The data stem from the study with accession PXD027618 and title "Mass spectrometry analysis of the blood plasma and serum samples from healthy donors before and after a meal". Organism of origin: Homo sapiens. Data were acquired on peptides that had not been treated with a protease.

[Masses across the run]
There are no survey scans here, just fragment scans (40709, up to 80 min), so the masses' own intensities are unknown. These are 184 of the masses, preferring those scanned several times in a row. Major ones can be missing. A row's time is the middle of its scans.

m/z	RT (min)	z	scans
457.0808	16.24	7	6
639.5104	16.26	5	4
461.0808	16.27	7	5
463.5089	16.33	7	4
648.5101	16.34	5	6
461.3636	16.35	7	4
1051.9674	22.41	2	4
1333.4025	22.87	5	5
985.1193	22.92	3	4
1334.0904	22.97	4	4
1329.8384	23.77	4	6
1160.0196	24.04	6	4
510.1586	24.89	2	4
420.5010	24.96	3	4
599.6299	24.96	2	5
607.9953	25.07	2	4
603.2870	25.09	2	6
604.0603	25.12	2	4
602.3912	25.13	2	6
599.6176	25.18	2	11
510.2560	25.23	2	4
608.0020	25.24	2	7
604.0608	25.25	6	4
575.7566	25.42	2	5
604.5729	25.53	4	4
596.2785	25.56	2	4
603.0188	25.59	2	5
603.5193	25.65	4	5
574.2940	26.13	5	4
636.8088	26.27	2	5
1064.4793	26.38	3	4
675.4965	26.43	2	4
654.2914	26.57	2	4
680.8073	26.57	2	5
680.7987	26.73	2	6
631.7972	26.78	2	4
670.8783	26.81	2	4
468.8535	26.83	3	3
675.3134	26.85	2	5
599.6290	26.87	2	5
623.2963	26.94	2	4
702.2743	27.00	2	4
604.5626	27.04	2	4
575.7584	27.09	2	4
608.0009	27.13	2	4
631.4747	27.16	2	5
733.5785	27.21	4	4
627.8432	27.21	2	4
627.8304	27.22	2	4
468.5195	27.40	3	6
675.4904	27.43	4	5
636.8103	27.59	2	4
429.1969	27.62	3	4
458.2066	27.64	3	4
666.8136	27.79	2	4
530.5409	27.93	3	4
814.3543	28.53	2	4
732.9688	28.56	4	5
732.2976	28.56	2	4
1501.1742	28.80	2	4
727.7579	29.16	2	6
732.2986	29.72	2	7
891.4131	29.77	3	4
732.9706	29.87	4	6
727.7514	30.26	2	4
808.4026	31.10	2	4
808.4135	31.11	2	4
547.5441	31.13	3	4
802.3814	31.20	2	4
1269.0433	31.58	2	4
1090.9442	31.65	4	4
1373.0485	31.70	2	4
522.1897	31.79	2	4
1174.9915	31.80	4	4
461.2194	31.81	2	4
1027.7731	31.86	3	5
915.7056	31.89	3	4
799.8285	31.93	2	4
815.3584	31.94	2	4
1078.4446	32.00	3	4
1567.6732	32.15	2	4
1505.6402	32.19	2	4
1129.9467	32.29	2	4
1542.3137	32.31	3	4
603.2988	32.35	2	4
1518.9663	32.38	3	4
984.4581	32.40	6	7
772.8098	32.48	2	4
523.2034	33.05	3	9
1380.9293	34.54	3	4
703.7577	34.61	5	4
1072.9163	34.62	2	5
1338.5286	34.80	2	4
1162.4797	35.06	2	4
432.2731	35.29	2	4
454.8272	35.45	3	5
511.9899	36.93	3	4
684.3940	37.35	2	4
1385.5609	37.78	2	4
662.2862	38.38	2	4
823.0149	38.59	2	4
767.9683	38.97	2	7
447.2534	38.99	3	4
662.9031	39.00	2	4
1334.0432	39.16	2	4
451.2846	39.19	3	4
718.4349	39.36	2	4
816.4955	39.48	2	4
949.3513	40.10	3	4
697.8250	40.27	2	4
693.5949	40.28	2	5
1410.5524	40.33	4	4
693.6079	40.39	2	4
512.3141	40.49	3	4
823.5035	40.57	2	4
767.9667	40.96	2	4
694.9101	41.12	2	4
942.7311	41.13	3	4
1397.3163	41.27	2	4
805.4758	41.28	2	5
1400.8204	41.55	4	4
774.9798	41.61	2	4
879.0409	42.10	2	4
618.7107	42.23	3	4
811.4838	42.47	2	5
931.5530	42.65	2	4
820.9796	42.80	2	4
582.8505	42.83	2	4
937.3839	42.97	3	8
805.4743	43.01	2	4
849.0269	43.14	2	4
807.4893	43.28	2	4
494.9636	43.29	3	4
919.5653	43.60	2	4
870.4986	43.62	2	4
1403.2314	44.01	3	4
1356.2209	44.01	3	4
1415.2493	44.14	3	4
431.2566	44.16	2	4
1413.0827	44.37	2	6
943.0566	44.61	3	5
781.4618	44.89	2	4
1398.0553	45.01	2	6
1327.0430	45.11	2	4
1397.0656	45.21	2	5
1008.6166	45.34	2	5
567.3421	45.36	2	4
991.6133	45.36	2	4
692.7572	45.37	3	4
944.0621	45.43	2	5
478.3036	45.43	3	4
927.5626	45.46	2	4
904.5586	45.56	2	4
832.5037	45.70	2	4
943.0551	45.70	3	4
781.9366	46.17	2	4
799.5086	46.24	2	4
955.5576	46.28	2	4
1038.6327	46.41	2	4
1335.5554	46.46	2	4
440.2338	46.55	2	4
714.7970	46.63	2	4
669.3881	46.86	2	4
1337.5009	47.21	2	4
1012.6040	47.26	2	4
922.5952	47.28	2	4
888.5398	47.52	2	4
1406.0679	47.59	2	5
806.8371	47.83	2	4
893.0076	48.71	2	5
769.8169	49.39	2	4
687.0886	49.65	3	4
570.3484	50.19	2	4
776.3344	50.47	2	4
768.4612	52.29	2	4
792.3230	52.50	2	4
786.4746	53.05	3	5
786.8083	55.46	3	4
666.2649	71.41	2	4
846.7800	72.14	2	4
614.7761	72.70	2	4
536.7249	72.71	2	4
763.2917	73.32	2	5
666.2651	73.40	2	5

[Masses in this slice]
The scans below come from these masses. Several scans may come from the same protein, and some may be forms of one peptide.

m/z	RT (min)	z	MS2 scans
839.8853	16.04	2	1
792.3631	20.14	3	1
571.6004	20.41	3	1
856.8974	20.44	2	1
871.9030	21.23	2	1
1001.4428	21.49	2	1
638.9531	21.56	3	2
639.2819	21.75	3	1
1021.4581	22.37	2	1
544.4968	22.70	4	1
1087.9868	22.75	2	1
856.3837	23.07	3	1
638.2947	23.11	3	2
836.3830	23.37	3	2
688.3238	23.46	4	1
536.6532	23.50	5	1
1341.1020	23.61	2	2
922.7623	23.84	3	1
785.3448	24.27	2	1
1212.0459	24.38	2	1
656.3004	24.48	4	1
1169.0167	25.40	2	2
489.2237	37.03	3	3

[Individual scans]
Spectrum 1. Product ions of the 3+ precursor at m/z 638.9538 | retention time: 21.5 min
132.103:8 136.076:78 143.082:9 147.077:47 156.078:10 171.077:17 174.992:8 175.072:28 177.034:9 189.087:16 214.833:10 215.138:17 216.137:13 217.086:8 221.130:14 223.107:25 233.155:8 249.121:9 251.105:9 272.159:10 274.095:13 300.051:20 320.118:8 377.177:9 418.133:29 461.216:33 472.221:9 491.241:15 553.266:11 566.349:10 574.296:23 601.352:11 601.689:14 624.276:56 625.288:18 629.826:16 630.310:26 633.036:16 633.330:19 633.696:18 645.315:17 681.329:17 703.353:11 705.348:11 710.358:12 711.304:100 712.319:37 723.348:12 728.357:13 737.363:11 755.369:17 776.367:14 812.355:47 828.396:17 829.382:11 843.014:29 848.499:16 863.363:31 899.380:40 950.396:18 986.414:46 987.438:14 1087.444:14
Peaks accounted for: 136.08 Imm-Y, 147.08 a2, 171.08 TS-H2O internal, 175.07 b2, 189.09 TS internal, 223.11 SY-CO internal, 251.11 SY internal, 320.12 b3-H2O, 461.22 y4, 491.24 YNRG internal, 553.27 b5, 624.28 y5, 681.33 b6, 711.30 y6, 812.36 y7, 828.40 b7, 899.38 y8, 986.41 y9, 1087.44 y10
Proposed peptides:
  SSYSKQFTSSTSYNRGD (99%)
Source protein: Fibrinogen alpha chain (FGA, P02671)

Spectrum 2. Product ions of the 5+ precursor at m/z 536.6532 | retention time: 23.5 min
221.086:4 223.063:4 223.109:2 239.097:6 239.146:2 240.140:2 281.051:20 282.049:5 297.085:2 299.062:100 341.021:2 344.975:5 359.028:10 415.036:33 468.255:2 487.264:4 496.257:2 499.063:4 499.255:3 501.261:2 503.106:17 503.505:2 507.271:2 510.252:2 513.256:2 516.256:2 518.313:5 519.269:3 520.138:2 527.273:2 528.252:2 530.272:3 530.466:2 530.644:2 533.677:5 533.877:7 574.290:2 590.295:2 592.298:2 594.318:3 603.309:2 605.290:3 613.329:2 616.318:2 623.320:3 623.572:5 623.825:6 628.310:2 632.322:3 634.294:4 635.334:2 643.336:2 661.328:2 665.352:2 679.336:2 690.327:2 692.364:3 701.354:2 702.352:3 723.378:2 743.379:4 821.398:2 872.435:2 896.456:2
Peaks accounted for: 239.15 b2-H2O, 240.14 b2-NH3, 487.26 b4-H2O, 510.25 y8++, 528.25 y4, 574.29 b5-H2O, 592.30 b5, 661.33 b6-H2O, 679.34 b6, 690.33 y12++, 743.38 y6, 872.44 y7
Proposed peptides:
  KQFTSSTSYNRGDSTFESKSYKM (90%)
Source protein: Fibrinogen alpha chain (FGA, P02671)

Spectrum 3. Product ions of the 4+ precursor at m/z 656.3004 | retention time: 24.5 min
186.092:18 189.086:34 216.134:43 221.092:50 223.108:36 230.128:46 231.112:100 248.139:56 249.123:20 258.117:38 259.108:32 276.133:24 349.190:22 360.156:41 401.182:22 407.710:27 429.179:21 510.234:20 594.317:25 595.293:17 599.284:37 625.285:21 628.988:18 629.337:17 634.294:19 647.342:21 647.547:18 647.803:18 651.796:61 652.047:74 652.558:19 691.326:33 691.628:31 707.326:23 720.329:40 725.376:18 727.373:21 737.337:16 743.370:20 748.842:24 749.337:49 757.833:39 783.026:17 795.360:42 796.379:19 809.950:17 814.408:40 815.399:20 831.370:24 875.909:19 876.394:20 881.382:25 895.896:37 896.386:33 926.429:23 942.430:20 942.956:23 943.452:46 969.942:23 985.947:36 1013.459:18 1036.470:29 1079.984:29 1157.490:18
Peaks accounted for: 189.09 TS internal, 216.13 SK internal, 221.09 y2, 231.11 FT-H2O internal, 248.14 a2, 249.12 FT internal, 259.11 b2-NH3, 276.13 b2, 349.19 y3, 360.16 b3-NH3, 407.71 y7++, 510.23 SYKM internal, 599.28 y5, 651.80 prec-H2O++++, 652.05 prec-NH3++++, 691.33 y18+++, 720.33 y19+++, 727.37 y6, 749.34 y20+++, 757.83 b14-H2O++, 783.03 y21+++, 795.36 y14-NH3++, 814.41 y7, 831.37 b15-H2O++, 896.39 b16-NH3++, 926.43 y8-NH3, 942.43 y16++, 943.45 y8, 985.95 y17++, 1036.47 y18++, 1079.98 y19++
Proposed peptides:
  QFTSSTSYNRGDSTFESKSYKMA (99%)
Source protein: Fibrinogen alpha chain (FGA, P02671)

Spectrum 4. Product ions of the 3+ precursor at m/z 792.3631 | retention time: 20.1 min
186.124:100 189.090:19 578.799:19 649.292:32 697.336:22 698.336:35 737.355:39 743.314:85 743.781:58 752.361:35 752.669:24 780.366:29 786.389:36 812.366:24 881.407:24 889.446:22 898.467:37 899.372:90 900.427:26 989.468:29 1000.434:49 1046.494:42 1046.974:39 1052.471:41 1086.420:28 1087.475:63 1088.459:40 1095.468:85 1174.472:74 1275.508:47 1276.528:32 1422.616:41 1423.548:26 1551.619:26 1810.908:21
Peaks accounted for: 186.12 b2, 189.09 y2-H2O, 649.29 y6, 812.37 y7, 899.37 y8, 1000.43 y9, 1087.48 y10, 1095.47 y20++, 1422.62 y13
Proposed peptides:
  GKSSSYSKQFTSSTSYNRGDST (90%)
Source protein: Fibrinogen alpha chain (FGA, P02671)

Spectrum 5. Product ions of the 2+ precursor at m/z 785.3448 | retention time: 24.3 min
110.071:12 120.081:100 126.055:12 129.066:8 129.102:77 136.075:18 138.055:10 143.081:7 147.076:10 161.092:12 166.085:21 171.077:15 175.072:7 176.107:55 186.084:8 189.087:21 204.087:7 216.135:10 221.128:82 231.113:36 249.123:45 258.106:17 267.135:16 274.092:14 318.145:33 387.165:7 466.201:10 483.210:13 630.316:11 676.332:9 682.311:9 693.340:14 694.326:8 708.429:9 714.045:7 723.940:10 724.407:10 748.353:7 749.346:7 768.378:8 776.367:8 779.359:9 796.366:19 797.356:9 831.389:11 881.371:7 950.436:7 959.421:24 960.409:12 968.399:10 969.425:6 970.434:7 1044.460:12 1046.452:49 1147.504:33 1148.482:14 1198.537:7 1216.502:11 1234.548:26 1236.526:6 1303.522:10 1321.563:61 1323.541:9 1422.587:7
Peaks accounted for: 120.08 Imm-F, 136.08 Imm-Y, 147.08 SS-CO internal, 161.09 TS-CO internal, 166.09 y1, 171.08 TS-H2O internal, 175.07 SS internal, 189.09 TS internal, 221.13 a2, 231.11 b2-H2O, 249.12 b2, 267.14 y2, 318.15 b3-H2O, 682.31 y6, 796.37 y7, 959.42 y8, 1044.46 b9, 1046.45 y9, 1147.50 y10, 1216.50 b11, 1234.55 y11, 1321.56 y12, 1422.59 y13
Proposed peptides:
  FTSSTSYNRGDSTF (99%)
Source protein: Fibrinogen alpha chain (FGA, P02671)

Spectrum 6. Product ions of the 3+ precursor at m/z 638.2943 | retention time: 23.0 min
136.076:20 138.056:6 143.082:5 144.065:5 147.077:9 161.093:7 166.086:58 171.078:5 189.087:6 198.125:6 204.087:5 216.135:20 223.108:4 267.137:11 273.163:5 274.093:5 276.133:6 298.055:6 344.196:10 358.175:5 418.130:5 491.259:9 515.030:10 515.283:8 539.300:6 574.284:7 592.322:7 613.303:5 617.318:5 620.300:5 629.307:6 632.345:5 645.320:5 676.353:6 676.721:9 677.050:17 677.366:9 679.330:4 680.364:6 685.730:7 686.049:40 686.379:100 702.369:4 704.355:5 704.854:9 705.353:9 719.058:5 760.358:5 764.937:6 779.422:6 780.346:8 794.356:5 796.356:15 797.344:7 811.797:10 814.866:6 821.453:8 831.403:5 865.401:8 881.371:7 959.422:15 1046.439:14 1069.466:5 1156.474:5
Relative to scan 5, the neutral mass is about 343.19 Da heavier. The peaks in common include that scan's y1, y2, y7, y8 and y9.
Peaks accounted for: 136.08 Imm-Y, 166.09 y1, 198.13 b2-H2O, 216.14 b2, 267.14 y2, 344.20 b3, 491.26 b4, 679.33 b6, 780.35 b14++, 796.36 y7, 814.87 b15-H2O++, 865.40 b16-H2O++, 959.42 y8, 1046.44 y9
Proposed peptides:
  SKQFTSSTSYNRGDSTF (99%)
Source protein: Fibrinogen alpha chain (FGA, P02671)

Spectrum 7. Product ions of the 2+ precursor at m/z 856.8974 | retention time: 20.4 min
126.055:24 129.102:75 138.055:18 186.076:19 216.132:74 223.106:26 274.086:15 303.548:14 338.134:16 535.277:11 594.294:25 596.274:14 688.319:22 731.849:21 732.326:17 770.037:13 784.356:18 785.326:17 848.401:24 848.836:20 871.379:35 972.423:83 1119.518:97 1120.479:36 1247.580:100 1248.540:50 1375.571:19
Peaks accounted for: 216.13 SK internal, 223.11 a2, 338.13 b3, 594.29 b5, 596.27 y5, 731.85 y13++, 732.33 b13-H2O++, 784.36 y7, 871.38 y8, 972.42 y9, 1119.52 y10, 1247.58 y11
Proposed peptides:
  SYSKQFTSSTSYNRG (99%)
Source protein: Fibrinogen alpha chain (FGA, P02671)

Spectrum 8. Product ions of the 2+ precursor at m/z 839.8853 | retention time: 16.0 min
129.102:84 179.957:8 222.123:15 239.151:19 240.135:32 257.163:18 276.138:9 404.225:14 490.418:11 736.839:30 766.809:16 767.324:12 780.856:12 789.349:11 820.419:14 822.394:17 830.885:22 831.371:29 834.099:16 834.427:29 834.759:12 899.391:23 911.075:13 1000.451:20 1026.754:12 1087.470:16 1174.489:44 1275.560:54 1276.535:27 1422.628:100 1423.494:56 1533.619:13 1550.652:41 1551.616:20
Against scan 4, the neutral mass is about 696.31 Da lighter. Recurring here: that scan's y8, y9, y10 and y13.
Peaks accounted for: 239.15 b2-H2O, 240.14 b2-NH3, 257.16 b2, 404.23 b3, 736.84 b13++, 767.32 y14-NH3++, 830.89 prec-H2O++, 831.37 prec-NH3++, 899.39 y8, 1000.45 y9, 1087.47 y10, 1174.49 y11, 1275.56 y12, 1422.63 y13, 1533.62 y14-NH3, 1550.65 y14
Proposed peptides:
  KQFTSSTSYNRGDST (99%)
Source protein: Fibrinogen alpha chain (FGA, P02671)

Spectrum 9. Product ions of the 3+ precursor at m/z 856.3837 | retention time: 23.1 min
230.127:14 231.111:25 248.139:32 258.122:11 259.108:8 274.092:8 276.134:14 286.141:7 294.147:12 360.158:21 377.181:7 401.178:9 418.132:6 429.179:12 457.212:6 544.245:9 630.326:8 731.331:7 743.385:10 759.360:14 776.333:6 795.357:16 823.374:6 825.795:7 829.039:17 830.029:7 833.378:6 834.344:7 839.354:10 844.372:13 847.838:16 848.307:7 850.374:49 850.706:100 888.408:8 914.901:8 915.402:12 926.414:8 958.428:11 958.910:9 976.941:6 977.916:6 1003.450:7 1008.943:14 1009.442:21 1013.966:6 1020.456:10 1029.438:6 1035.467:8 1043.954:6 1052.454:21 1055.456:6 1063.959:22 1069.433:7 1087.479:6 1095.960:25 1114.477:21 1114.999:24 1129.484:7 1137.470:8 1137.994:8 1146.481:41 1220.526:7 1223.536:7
Against scan 3, the neutral mass is about 55.04 Da lighter. Recurring here: scan 3's b2. Shifted by that mass, divided by the ion's charge: that scan's y3 to 294.15 (y2 here), y5 to 544.25 (y4 here), y7 to 759.36 (y6 here), y8 to 888.41 (y7 here), y16++ to 914.90 (y15++ here).
Peaks accounted for: 248.14 a2, 258.12 b2-H2O, 259.11 b2-NH3, 276.13 b2, 294.15 y2, 360.16 b3-NH3, 377.18 b3, 457.21 y3, 544.25 y4, 759.36 y6, 833.38 y14++, 850.37 prec-H2O+++, 850.71 prec-NH3+++, 888.41 y7, 914.90 y15++, 915.40 y15++ 13C, 958.43 y16++, 1003.45 b18-H2O++, 1008.94 y17++, 1009.44 y17++ 13C, 1035.47 y8, 1043.95 y18-NH3++, 1052.45 y18++, 1087.48 y19-NH3++, 1137.99 y20-NH3++
Proposed peptides:
  QFTSSTSYNRGDSTFESKSYKM(ox) (99%)
Source protein: Fibrinogen alpha chain (FGA, P02671)

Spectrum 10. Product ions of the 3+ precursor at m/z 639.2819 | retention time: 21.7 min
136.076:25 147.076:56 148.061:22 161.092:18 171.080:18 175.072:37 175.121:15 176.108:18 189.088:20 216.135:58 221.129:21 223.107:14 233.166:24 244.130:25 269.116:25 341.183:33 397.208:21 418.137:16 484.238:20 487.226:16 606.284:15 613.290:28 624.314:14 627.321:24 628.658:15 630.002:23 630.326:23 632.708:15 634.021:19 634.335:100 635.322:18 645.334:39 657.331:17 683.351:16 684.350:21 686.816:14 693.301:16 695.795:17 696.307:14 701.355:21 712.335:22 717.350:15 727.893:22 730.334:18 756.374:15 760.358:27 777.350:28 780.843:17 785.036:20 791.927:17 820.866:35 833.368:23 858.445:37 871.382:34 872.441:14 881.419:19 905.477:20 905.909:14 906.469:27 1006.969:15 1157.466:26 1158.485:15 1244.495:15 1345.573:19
Peaks accounted for: 136.08 Imm-Y, 147.08 a2, 175.07 b2, 269.12 y2, 397.21 y3, 484.24 y4, 613.29 y5, 686.82 y12-H2O++, 760.36 y6, 777.35 y13++, 820.87 y14++, 871.38 y15++, 905.91 y16-H2O++
Proposed peptides:
  SSTSYNRGDSTFESKSY (99%)
Source protein: Fibrinogen alpha chain (FGA, P02671)

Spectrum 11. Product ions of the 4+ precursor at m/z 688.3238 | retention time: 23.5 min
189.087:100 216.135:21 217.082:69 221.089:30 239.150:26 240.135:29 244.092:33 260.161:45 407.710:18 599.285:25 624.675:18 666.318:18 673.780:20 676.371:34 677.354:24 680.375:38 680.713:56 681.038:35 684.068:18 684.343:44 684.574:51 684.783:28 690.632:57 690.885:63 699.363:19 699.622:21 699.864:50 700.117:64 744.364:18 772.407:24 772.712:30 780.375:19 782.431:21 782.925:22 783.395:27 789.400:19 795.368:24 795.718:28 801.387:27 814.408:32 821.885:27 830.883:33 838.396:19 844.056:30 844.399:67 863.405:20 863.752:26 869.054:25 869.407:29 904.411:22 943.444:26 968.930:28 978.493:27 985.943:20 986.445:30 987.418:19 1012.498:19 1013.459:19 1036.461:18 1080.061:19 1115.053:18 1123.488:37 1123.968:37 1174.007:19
Against scan 3, the neutral mass is about 128.09 Da heavier. The peaks in common include that scan's y2, y5, y7, y7++, y8, y17++ and y18++.
Peaks accounted for: 221.09 y2, 239.15 b2-H2O, 240.14 b2-NH3, 407.71 y7++, 599.29 y5, 684.07 prec-NH3++++, 780.38 b7, 795.37 y14-NH3++, 814.41 y7, 821.89 b15-H2O++, 830.88 b15++, 844.06 b22+++, 904.41 b16++, 943.44 y8, 968.93 b17++, 985.94 y17++, 986.45 y17++ 13C, 1013.46 b9-NH3, 1036.46 y18++, 1123.49 y20++, 1174.01 y21++
Proposed peptides:
  KQFTSSTSYNRGDSTFESKSYKMA (90%)
Source protein: Fibrinogen alpha chain (FGA, P02671)

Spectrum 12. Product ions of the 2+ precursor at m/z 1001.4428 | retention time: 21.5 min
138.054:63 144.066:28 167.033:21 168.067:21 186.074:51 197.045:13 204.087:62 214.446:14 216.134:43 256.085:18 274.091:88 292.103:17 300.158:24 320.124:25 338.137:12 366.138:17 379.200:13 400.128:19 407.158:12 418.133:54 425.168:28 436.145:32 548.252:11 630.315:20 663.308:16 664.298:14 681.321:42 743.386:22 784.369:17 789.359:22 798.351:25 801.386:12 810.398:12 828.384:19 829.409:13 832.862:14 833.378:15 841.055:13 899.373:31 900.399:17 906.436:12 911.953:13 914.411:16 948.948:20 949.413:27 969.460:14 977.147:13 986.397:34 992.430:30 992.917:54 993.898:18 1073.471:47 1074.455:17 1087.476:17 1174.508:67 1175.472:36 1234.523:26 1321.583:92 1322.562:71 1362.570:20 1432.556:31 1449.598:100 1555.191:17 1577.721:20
Compared with scan 1, the neutral mass is about 87.03 Da heavier. The peaks in common include that scan's b6 and b7. Shifted by that mass: that scan's y4 to 548.25 (y5 here), y6 to 798.35 (y7 here), y7 to 899.37 (y8 here).
Peaks accounted for: 320.12 b3-H2O, 338.14 b3, 379.20 YSK internal, 407.16 b4-H2O, 425.17 b4, 548.25 y5, 663.31 b6-H2O, 664.30 b6-NH3, 681.32 b6, 789.36 y14++, 798.35 y7, 828.38 b7, 899.37 y8, 914.41 y16++, 949.41 y17-NH3++, 992.43 prec-H2O++, 992.92 prec-NH3++, 1174.51 y11, 1321.58 y12, 1449.60 y13, 1577.72 y14
Proposed peptides:
  SSYSKQFTSSTSYNRGDS (99%)
Source protein: Fibrinogen alpha chain (FGA, P02671)

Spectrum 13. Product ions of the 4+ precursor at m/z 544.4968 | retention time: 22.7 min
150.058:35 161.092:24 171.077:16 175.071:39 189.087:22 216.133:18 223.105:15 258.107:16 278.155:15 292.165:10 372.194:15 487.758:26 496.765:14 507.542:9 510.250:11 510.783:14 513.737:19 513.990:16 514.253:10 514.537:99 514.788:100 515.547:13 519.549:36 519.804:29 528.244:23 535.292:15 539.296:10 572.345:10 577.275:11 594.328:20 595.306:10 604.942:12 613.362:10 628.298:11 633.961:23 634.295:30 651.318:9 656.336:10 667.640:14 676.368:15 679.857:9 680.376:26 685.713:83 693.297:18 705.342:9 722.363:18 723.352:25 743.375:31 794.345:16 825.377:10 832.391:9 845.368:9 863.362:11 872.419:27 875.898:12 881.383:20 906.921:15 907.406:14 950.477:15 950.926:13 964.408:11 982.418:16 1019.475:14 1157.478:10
Relative to scan 10, the neutral mass is about 259.13 Da heavier. Recurring here: scan 10's b2. Moved by the same mass: that scan's y2 to 528.24 (y4 here), y3 to 656.34 (y5 here), y4 to 743.38 (y6 here), y5 to 872.42 (y7 here), y6 to 1019.48 (y8 here).
Peaks accounted for: 150.06 y1, 175.07 b2, 258.11 b3-H2O, 278.16 y2, 372.19 y6++, 510.25 y8++, 528.24 y4, 604.94 y15+++, 633.96 y16+++, 634.30 y16+++ 13C, 656.34 y5, 667.64 y17+++, 743.38 y6, 825.38 y14++, 872.42 y7, 906.92 y15++, 1019.48 y8
Proposed peptides:
  SSTSYNRGDSTFESKSYKM (99%)
Source protein: Fibrinogen alpha chain (FGA, P02671)

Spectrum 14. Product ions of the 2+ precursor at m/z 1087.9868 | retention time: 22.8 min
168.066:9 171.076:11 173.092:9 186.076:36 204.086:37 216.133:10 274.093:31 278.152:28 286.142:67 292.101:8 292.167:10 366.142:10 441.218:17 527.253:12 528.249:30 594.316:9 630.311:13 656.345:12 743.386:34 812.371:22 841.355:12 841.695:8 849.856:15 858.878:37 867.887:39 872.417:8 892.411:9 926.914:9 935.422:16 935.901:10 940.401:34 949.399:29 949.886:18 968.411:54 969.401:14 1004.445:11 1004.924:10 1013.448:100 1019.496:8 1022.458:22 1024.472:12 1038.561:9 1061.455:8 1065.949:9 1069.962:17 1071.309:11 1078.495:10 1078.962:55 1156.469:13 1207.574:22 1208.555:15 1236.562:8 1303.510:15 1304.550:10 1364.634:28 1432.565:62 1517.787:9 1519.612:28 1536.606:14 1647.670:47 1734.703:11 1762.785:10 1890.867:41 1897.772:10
The same neutral mass as scan 13, in a different charge state and at about the same time. The peaks in common include that scan's y2, y4, y5, y6, y7 and y8.
Peaks accounted for: 216.13 SK internal, 278.15 y2, 292.17 YK internal, 441.22 y3, 528.25 y4, 656.35 y5, 743.39 y6, 858.88 b16-H2O++, 867.89 b16++, 872.42 y7, 940.40 b17-H2O++, 949.40 b17++, 968.41 b9, 1004.45 b18-H2O++, 1013.45 b18++, 1019.50 y8, 1078.96 prec-H2O++, 1156.47 b11, 1207.57 y10, 1519.61 b14
Proposed peptides:
  SSTSYNRGDSTFESKSYKM (99%)
Source protein: Fibrinogen alpha chain (FGA, P02671)

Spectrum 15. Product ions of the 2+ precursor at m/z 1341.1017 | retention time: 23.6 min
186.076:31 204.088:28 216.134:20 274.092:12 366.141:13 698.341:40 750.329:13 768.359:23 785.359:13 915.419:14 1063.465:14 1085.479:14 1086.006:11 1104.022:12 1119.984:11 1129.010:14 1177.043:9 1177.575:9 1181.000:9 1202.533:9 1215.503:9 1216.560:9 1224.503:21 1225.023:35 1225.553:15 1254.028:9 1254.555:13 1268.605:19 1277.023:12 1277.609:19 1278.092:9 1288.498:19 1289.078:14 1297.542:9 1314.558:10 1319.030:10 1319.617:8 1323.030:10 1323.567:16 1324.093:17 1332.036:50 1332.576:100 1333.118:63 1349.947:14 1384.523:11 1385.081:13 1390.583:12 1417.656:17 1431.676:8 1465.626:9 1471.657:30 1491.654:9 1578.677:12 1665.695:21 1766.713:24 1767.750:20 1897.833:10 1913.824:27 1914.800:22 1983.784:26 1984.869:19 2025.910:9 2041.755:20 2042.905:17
Peaks accounted for: 216.13 y2-H2O, 698.34 y6, 750.33 b7-H2O, 768.36 b7, 915.42 b8, 1085.48 b10-H2O, 1119.98 y20-H2O++, 1129.01 y20++, 1215.50 b22-H2O++, 1224.50 b22++, 1289.08 y23-NH3++, 1332.58 prec-NH3++, 1390.58 y12, 1491.65 y13, 1578.68 y14, 1665.70 y15, 1913.82 y17
Proposed peptides:
  SSSYSKQFTSSTSYNRGDSTFESK (90%)
Source protein: Fibrinogen alpha chain (FGA, P02671)

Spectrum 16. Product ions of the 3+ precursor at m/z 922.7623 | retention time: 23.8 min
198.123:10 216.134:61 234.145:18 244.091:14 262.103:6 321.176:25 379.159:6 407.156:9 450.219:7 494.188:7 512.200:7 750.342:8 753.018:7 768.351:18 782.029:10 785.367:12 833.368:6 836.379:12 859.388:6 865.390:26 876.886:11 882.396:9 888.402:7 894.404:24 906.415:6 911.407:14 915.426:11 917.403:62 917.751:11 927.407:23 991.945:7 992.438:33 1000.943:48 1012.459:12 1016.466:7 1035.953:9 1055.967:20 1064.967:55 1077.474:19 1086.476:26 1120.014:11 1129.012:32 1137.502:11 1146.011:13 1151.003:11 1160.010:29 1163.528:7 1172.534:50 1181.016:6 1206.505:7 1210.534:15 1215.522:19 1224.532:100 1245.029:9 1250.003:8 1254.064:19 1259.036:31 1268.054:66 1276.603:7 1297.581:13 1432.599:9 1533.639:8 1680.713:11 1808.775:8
Peaks accounted for: 198.12 b2-H2O, 216.13 b2, 768.35 y13++, 865.39 b16-H2O++, 991.95 y17-H2O++, 992.44 y17-NH3++, 1000.94 y17++, 1012.46 b18++, 1035.95 y18-NH3++, 1055.97 b19++, 1120.01 b20++, 1163.53 b21++
Proposed peptides:
  SKQFTSSTSYNRGDSTFESKSYKM (90%)
Source protein: Fibrinogen alpha chain (FGA, P02671)

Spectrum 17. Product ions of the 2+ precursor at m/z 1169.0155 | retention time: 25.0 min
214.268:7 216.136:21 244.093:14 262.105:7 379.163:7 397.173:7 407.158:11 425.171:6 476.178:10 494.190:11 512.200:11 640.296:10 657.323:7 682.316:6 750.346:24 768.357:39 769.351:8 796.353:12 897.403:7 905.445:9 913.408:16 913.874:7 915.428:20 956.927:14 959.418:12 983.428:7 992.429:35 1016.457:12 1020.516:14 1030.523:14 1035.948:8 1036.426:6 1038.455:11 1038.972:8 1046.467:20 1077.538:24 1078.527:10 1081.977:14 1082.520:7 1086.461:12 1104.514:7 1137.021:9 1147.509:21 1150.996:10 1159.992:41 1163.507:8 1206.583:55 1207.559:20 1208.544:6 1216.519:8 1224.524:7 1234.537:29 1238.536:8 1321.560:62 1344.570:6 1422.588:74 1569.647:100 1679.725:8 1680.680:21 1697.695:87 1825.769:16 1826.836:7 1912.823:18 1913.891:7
Relative to scan 12, the neutral mass is about 335.15 Da heavier. Shifted by that mass, divided by the ion's charge: that scan's b6 to 1016.46 (b9 here), y8 to 1234.54 (y11 here), y14++ to 956.93 (y17++ here), y16++ to 1081.98 (y19++ here).
Peaks accounted for: 244.09 b3-H2O, 262.11 b3, 397.17 a4, 407.16 b4-H2O, 425.17 b4, 494.19 b5-H2O, 512.20 b5, 640.30 b6, 682.32 y6, 750.35 b7-H2O, 768.36 b7, 796.35 y7, 897.40 b8-H2O, 913.41 y16++, 915.43 b8, 956.93 y17++, 959.42 y8, 983.43 b18-H2O++, 992.43 b18++, 1016.46 b9, 1035.95 b19++, 1038.46 y18++, 1046.47 y9, 1081.98 y19++, 1086.46 b20++, 1147.51 y10, 1159.99 prec-H2O++, 1216.52 y11-H2O, 1234.54 y11, 1321.56 y12, 1422.59 y13, 1679.73 y15-H2O, 1680.68 y15-NH3
Proposed peptides:
  SSSYSKQFTSSTSYNRGDSTF (99%)
Source protein: Fibrinogen alpha chain (FGA, P02671)

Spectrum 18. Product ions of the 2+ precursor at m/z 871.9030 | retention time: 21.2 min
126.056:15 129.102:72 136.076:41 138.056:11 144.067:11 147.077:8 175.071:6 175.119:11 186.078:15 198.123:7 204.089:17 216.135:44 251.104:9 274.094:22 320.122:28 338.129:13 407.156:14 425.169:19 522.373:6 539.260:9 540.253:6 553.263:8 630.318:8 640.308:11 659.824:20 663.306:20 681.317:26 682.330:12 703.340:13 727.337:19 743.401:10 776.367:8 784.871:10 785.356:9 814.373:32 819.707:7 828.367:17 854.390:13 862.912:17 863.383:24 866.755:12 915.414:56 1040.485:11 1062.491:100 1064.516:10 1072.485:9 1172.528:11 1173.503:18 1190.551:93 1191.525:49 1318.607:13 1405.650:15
Compared with scan 1, this peptide measures about 172.05 Da lighter. Shared peaks include that scan's b2, b5 and b6. Shifted by that mass: that scan's y6 to 539.26 (y4 here), y7 to 640.31 (y5 here), y8 to 727.34 (y6 here), y9 to 814.37 (y7 here), y10 to 915.41 (y8 here).
Peaks accounted for: 136.08 Imm-Y, 147.08 a2, 175.07 b2, 175.12 y1, 198.12 SK-H2O internal, 216.14 SK internal, 251.10 SY internal, 320.12 b3-H2O, 338.13 b3, 407.16 b4-H2O, 425.17 b4, 539.26 y4, 553.26 b5, 640.31 y5, 659.82 y11++, 663.31 b6-H2O, 681.32 b6, 703.34 y12++, 727.34 y6, 776.37 y13-NH3++, 784.87 y13++, 814.37 y7, 862.91 prec-H2O++, 863.38 prec-NH3++, 915.41 y8, 1062.49 y9, 1172.53 y10-H2O, 1173.50 y10-NH3, 1190.55 y10, 1405.65 y12
Proposed peptides:
  SSYSKQFTSSTSYNR (99%)
Source protein: Fibrinogen alpha chain (FGA, P02671)

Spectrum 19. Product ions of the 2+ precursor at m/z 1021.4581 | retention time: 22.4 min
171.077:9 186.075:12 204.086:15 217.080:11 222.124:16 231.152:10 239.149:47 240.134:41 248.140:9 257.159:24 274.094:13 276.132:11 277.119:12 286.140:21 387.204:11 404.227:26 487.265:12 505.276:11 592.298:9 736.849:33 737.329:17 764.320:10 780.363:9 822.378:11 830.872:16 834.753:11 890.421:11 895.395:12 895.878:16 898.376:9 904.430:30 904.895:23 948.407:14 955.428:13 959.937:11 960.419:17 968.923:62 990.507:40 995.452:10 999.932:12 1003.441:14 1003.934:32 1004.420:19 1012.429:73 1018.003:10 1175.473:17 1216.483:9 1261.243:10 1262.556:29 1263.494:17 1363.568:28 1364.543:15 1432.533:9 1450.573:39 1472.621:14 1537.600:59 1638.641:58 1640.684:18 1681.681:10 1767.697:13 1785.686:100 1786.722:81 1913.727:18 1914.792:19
Compared with scan 8, this peptide measures about 363.15 Da heavier. Recurring here: scan 8's b2, b3 and b13++. Shifted by that mass: that scan's y9 to 1363.57 (y12 here).
Peaks accounted for: 217.08 y2-H2O, 239.15 b2-H2O, 240.13 b2-NH3, 257.16 b2, 387.20 b3-NH3, 404.23 b3, 487.27 b4-H2O, 505.28 b4, 592.30 b5, 736.85 b13++, 780.36 b14++, 822.38 b15-NH3++, 830.87 b15++, 895.40 b16-H2O++, 898.38 y8, 904.43 b16++, 948.41 y17-H2O++, 959.94 b17-H2O++, 960.42 b17-NH3++, 968.92 b17++, 1012.43 y9, 1175.47 y10, 1363.57 y12, 1450.57 y13, 1537.60 y14
Proposed peptides:
  KQFTSSTSYNRGDSTFES (99%)
Source protein: Fibrinogen alpha chain (FGA, P02671)

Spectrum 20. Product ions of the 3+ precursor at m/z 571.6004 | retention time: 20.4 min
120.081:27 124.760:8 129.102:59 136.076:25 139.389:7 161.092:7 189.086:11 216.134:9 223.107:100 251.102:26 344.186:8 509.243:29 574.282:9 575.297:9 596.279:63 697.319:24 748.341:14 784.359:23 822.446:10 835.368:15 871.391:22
Same neutral mass as scan 7, in a different charge state and at about the same time. Shared peaks include that scan's y5, y7 and y8.
Peaks accounted for: 120.08 Imm-F, 136.08 Imm-Y, 161.09 TS-CO internal, 189.09 TS internal, 216.13 SK internal, 223.11 a2, 251.10 b2, 509.24 y4, 596.28 y5, 697.32 y6, 784.36 y7, 871.39 y8
Proposed peptides:
  SYSKQFTSSTSYNRG (90%)
Source protein: Fibrinogen alpha chain (FGA, P02671)

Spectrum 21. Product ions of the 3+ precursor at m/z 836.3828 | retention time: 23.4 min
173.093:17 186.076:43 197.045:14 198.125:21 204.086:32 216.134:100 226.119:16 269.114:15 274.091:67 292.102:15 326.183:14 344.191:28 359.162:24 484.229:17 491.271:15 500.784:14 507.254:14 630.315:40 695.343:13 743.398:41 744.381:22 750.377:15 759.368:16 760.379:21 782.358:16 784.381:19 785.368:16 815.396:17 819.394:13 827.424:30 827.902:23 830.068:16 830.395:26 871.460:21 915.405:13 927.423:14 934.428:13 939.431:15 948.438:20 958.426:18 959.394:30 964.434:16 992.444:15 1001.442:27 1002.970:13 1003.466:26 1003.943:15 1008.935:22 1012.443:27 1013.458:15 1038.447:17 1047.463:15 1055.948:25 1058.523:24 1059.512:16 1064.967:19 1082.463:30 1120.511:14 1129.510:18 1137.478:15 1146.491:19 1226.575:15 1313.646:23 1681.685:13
Against scan 16, the neutral mass is about 259.14 Da lighter. Shared peaks include that scan's b2, b18++ and b19++.
Peaks accounted for: 198.13 b2-H2O, 216.13 b2, 269.11 y2, 326.18 b3-H2O, 344.19 b3, 491.27 b4, 830.40 prec-H2O+++, 939.43 b17-NH3++, 948.44 y8, 958.43 y17++, 1003.47 b18-H2O++, 1003.94 b18-NH3++, 1008.94 y18++, 1012.44 b18++, 1047.46 b19-NH3++, 1055.95 b19++, 1082.46 y19++, 1146.49 y20++
Proposed peptides:
  SKQFTSSTSYNRGDSTFESKSY (90%)
Source protein: Fibrinogen alpha chain (FGA, P02671)

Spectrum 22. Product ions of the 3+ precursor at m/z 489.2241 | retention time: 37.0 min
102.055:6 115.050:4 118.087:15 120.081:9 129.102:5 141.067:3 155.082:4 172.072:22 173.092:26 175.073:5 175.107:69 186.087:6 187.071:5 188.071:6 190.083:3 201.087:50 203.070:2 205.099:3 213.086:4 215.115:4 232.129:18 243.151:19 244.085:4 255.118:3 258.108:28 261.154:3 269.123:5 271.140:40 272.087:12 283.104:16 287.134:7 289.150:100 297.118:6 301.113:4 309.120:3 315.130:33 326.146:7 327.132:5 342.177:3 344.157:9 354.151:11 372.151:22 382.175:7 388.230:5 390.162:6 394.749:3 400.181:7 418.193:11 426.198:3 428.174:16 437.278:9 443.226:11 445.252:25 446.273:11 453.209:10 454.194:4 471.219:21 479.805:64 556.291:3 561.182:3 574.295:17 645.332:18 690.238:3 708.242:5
Peaks accounted for: 102.06 Imm-E, 120.08 Imm-F, 175.07 a2, 388.23 y4, 445.25 y5, 561.18 b6, 574.30 y6, 645.33 y7, 690.24 b7-H2O, 708.24 b7
Proposed peptides:
  DSGEGDFLAEGGGVR (90%)
Source protein: Fibrinogen alpha chain (FGA, P02671)

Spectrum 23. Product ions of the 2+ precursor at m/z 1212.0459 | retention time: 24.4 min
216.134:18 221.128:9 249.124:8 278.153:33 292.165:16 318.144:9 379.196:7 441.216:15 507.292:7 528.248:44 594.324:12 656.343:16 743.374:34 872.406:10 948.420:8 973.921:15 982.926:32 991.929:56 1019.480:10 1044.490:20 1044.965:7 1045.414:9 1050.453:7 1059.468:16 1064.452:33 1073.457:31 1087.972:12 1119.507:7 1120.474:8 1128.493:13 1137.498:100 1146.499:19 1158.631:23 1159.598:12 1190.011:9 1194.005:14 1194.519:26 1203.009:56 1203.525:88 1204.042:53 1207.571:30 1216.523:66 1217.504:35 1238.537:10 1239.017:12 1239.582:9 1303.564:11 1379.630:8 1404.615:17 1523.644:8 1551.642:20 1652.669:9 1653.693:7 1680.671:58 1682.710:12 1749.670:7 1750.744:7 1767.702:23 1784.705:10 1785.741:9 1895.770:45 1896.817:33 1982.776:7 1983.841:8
Against scan 14, the neutral mass is about 248.12 Da heavier. Recurring here: scan 14's y2, y3, y4, y5, y6, y7, y8 and y10. Shifted by that mass, divided by the ion's charge: scan 14's b9 to 1216.52 (b11 here), b11 to 1404.62 (b13 here), b16++ to 991.93 (b18++ here), b17++ to 1073.46 (b19++ here), b18++ to 1137.50 (b20++ here).
Peaks accounted for: 216.13 SK internal, 221.13 a2, 249.12 b2, 278.15 y2, 292.17 YK internal, 318.14 b3-H2O, 379.20 KSY internal, 441.22 y3, 507.29 KSYK internal, 528.25 y4, 656.34 y5, 743.37 y6, 872.41 y7, 948.42 b17++, 982.93 b18-H2O++, 991.93 b18++, 1019.48 y8, 1044.49 b9, 1064.45 b19-H2O++, 1073.46 b19++, 1087.97 y19++, 1128.49 b20-H2O++, 1137.50 b20++, 1203.53 prec-NH3++, 1207.57 y10, 1216.52 b11, 1303.56 b12, 1379.63 y12, 1404.62 b13, 1551.64 b14, 1750.74 b16-NH3, 1983.84 y17-NH3
Proposed peptides:
  FTSSTSYNRGDSTFESKSYKM (99%)
Source protein: Fibrinogen alpha chain (FGA, P02671)

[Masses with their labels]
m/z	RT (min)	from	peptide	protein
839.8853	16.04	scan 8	KQFTSSTSYNRGDST	FGA
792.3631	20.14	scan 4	GKSSSYSKQFTSSTSYNRGDST	FGA
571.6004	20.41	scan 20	SYSKQFTSSTSYNRG	FGA
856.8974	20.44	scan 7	SYSKQFTSSTSYNRG	FGA
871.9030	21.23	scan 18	SSYSKQFTSSTSYNR	FGA
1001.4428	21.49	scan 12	SSYSKQFTSSTSYNRGDS	FGA
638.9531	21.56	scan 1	SSYSKQFTSSTSYNRGD	FGA
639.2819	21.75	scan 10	SSTSYNRGDSTFESKSY	FGA
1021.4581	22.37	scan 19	KQFTSSTSYNRGDSTFES	FGA
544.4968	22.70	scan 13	SSTSYNRGDSTFESKSYKM	FGA
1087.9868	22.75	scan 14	SSTSYNRGDSTFESKSYKM	FGA
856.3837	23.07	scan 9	QFTSSTSYNRGDSTFESKSYKM(ox)	FGA
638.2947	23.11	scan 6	SKQFTSSTSYNRGDSTF	FGA
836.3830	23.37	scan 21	SKQFTSSTSYNRGDSTFESKSY	FGA
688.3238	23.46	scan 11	KQFTSSTSYNRGDSTFESKSYKMA	FGA
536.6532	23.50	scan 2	KQFTSSTSYNRGDSTFESKSYKM	FGA
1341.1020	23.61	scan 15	SSSYSKQFTSSTSYNRGDSTFESK	FGA
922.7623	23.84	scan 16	SKQFTSSTSYNRGDSTFESKSYKM	FGA
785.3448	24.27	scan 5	FTSSTSYNRGDSTF	FGA
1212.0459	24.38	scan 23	FTSSTSYNRGDSTFESKSYKM	FGA
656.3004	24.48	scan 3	QFTSSTSYNRGDSTFESKSYKMA	FGA
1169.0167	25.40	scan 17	SSSYSKQFTSSTSYNRGDSTF	FGA
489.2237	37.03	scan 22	DSGEGDFLAEGGGVR	FGA

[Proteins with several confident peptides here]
- Scans 1, 2, 3, 4, 5, 6, 7, 8, 9, 10, 11, 12, 13, 14, 15, 16, 17, 18, 19, 20, 21, 22 and 23: 21 peptides of Fibrinogen alpha chain (FGA, P02671). These scans cover residues 21-35 and 574-604 of its 866 residues.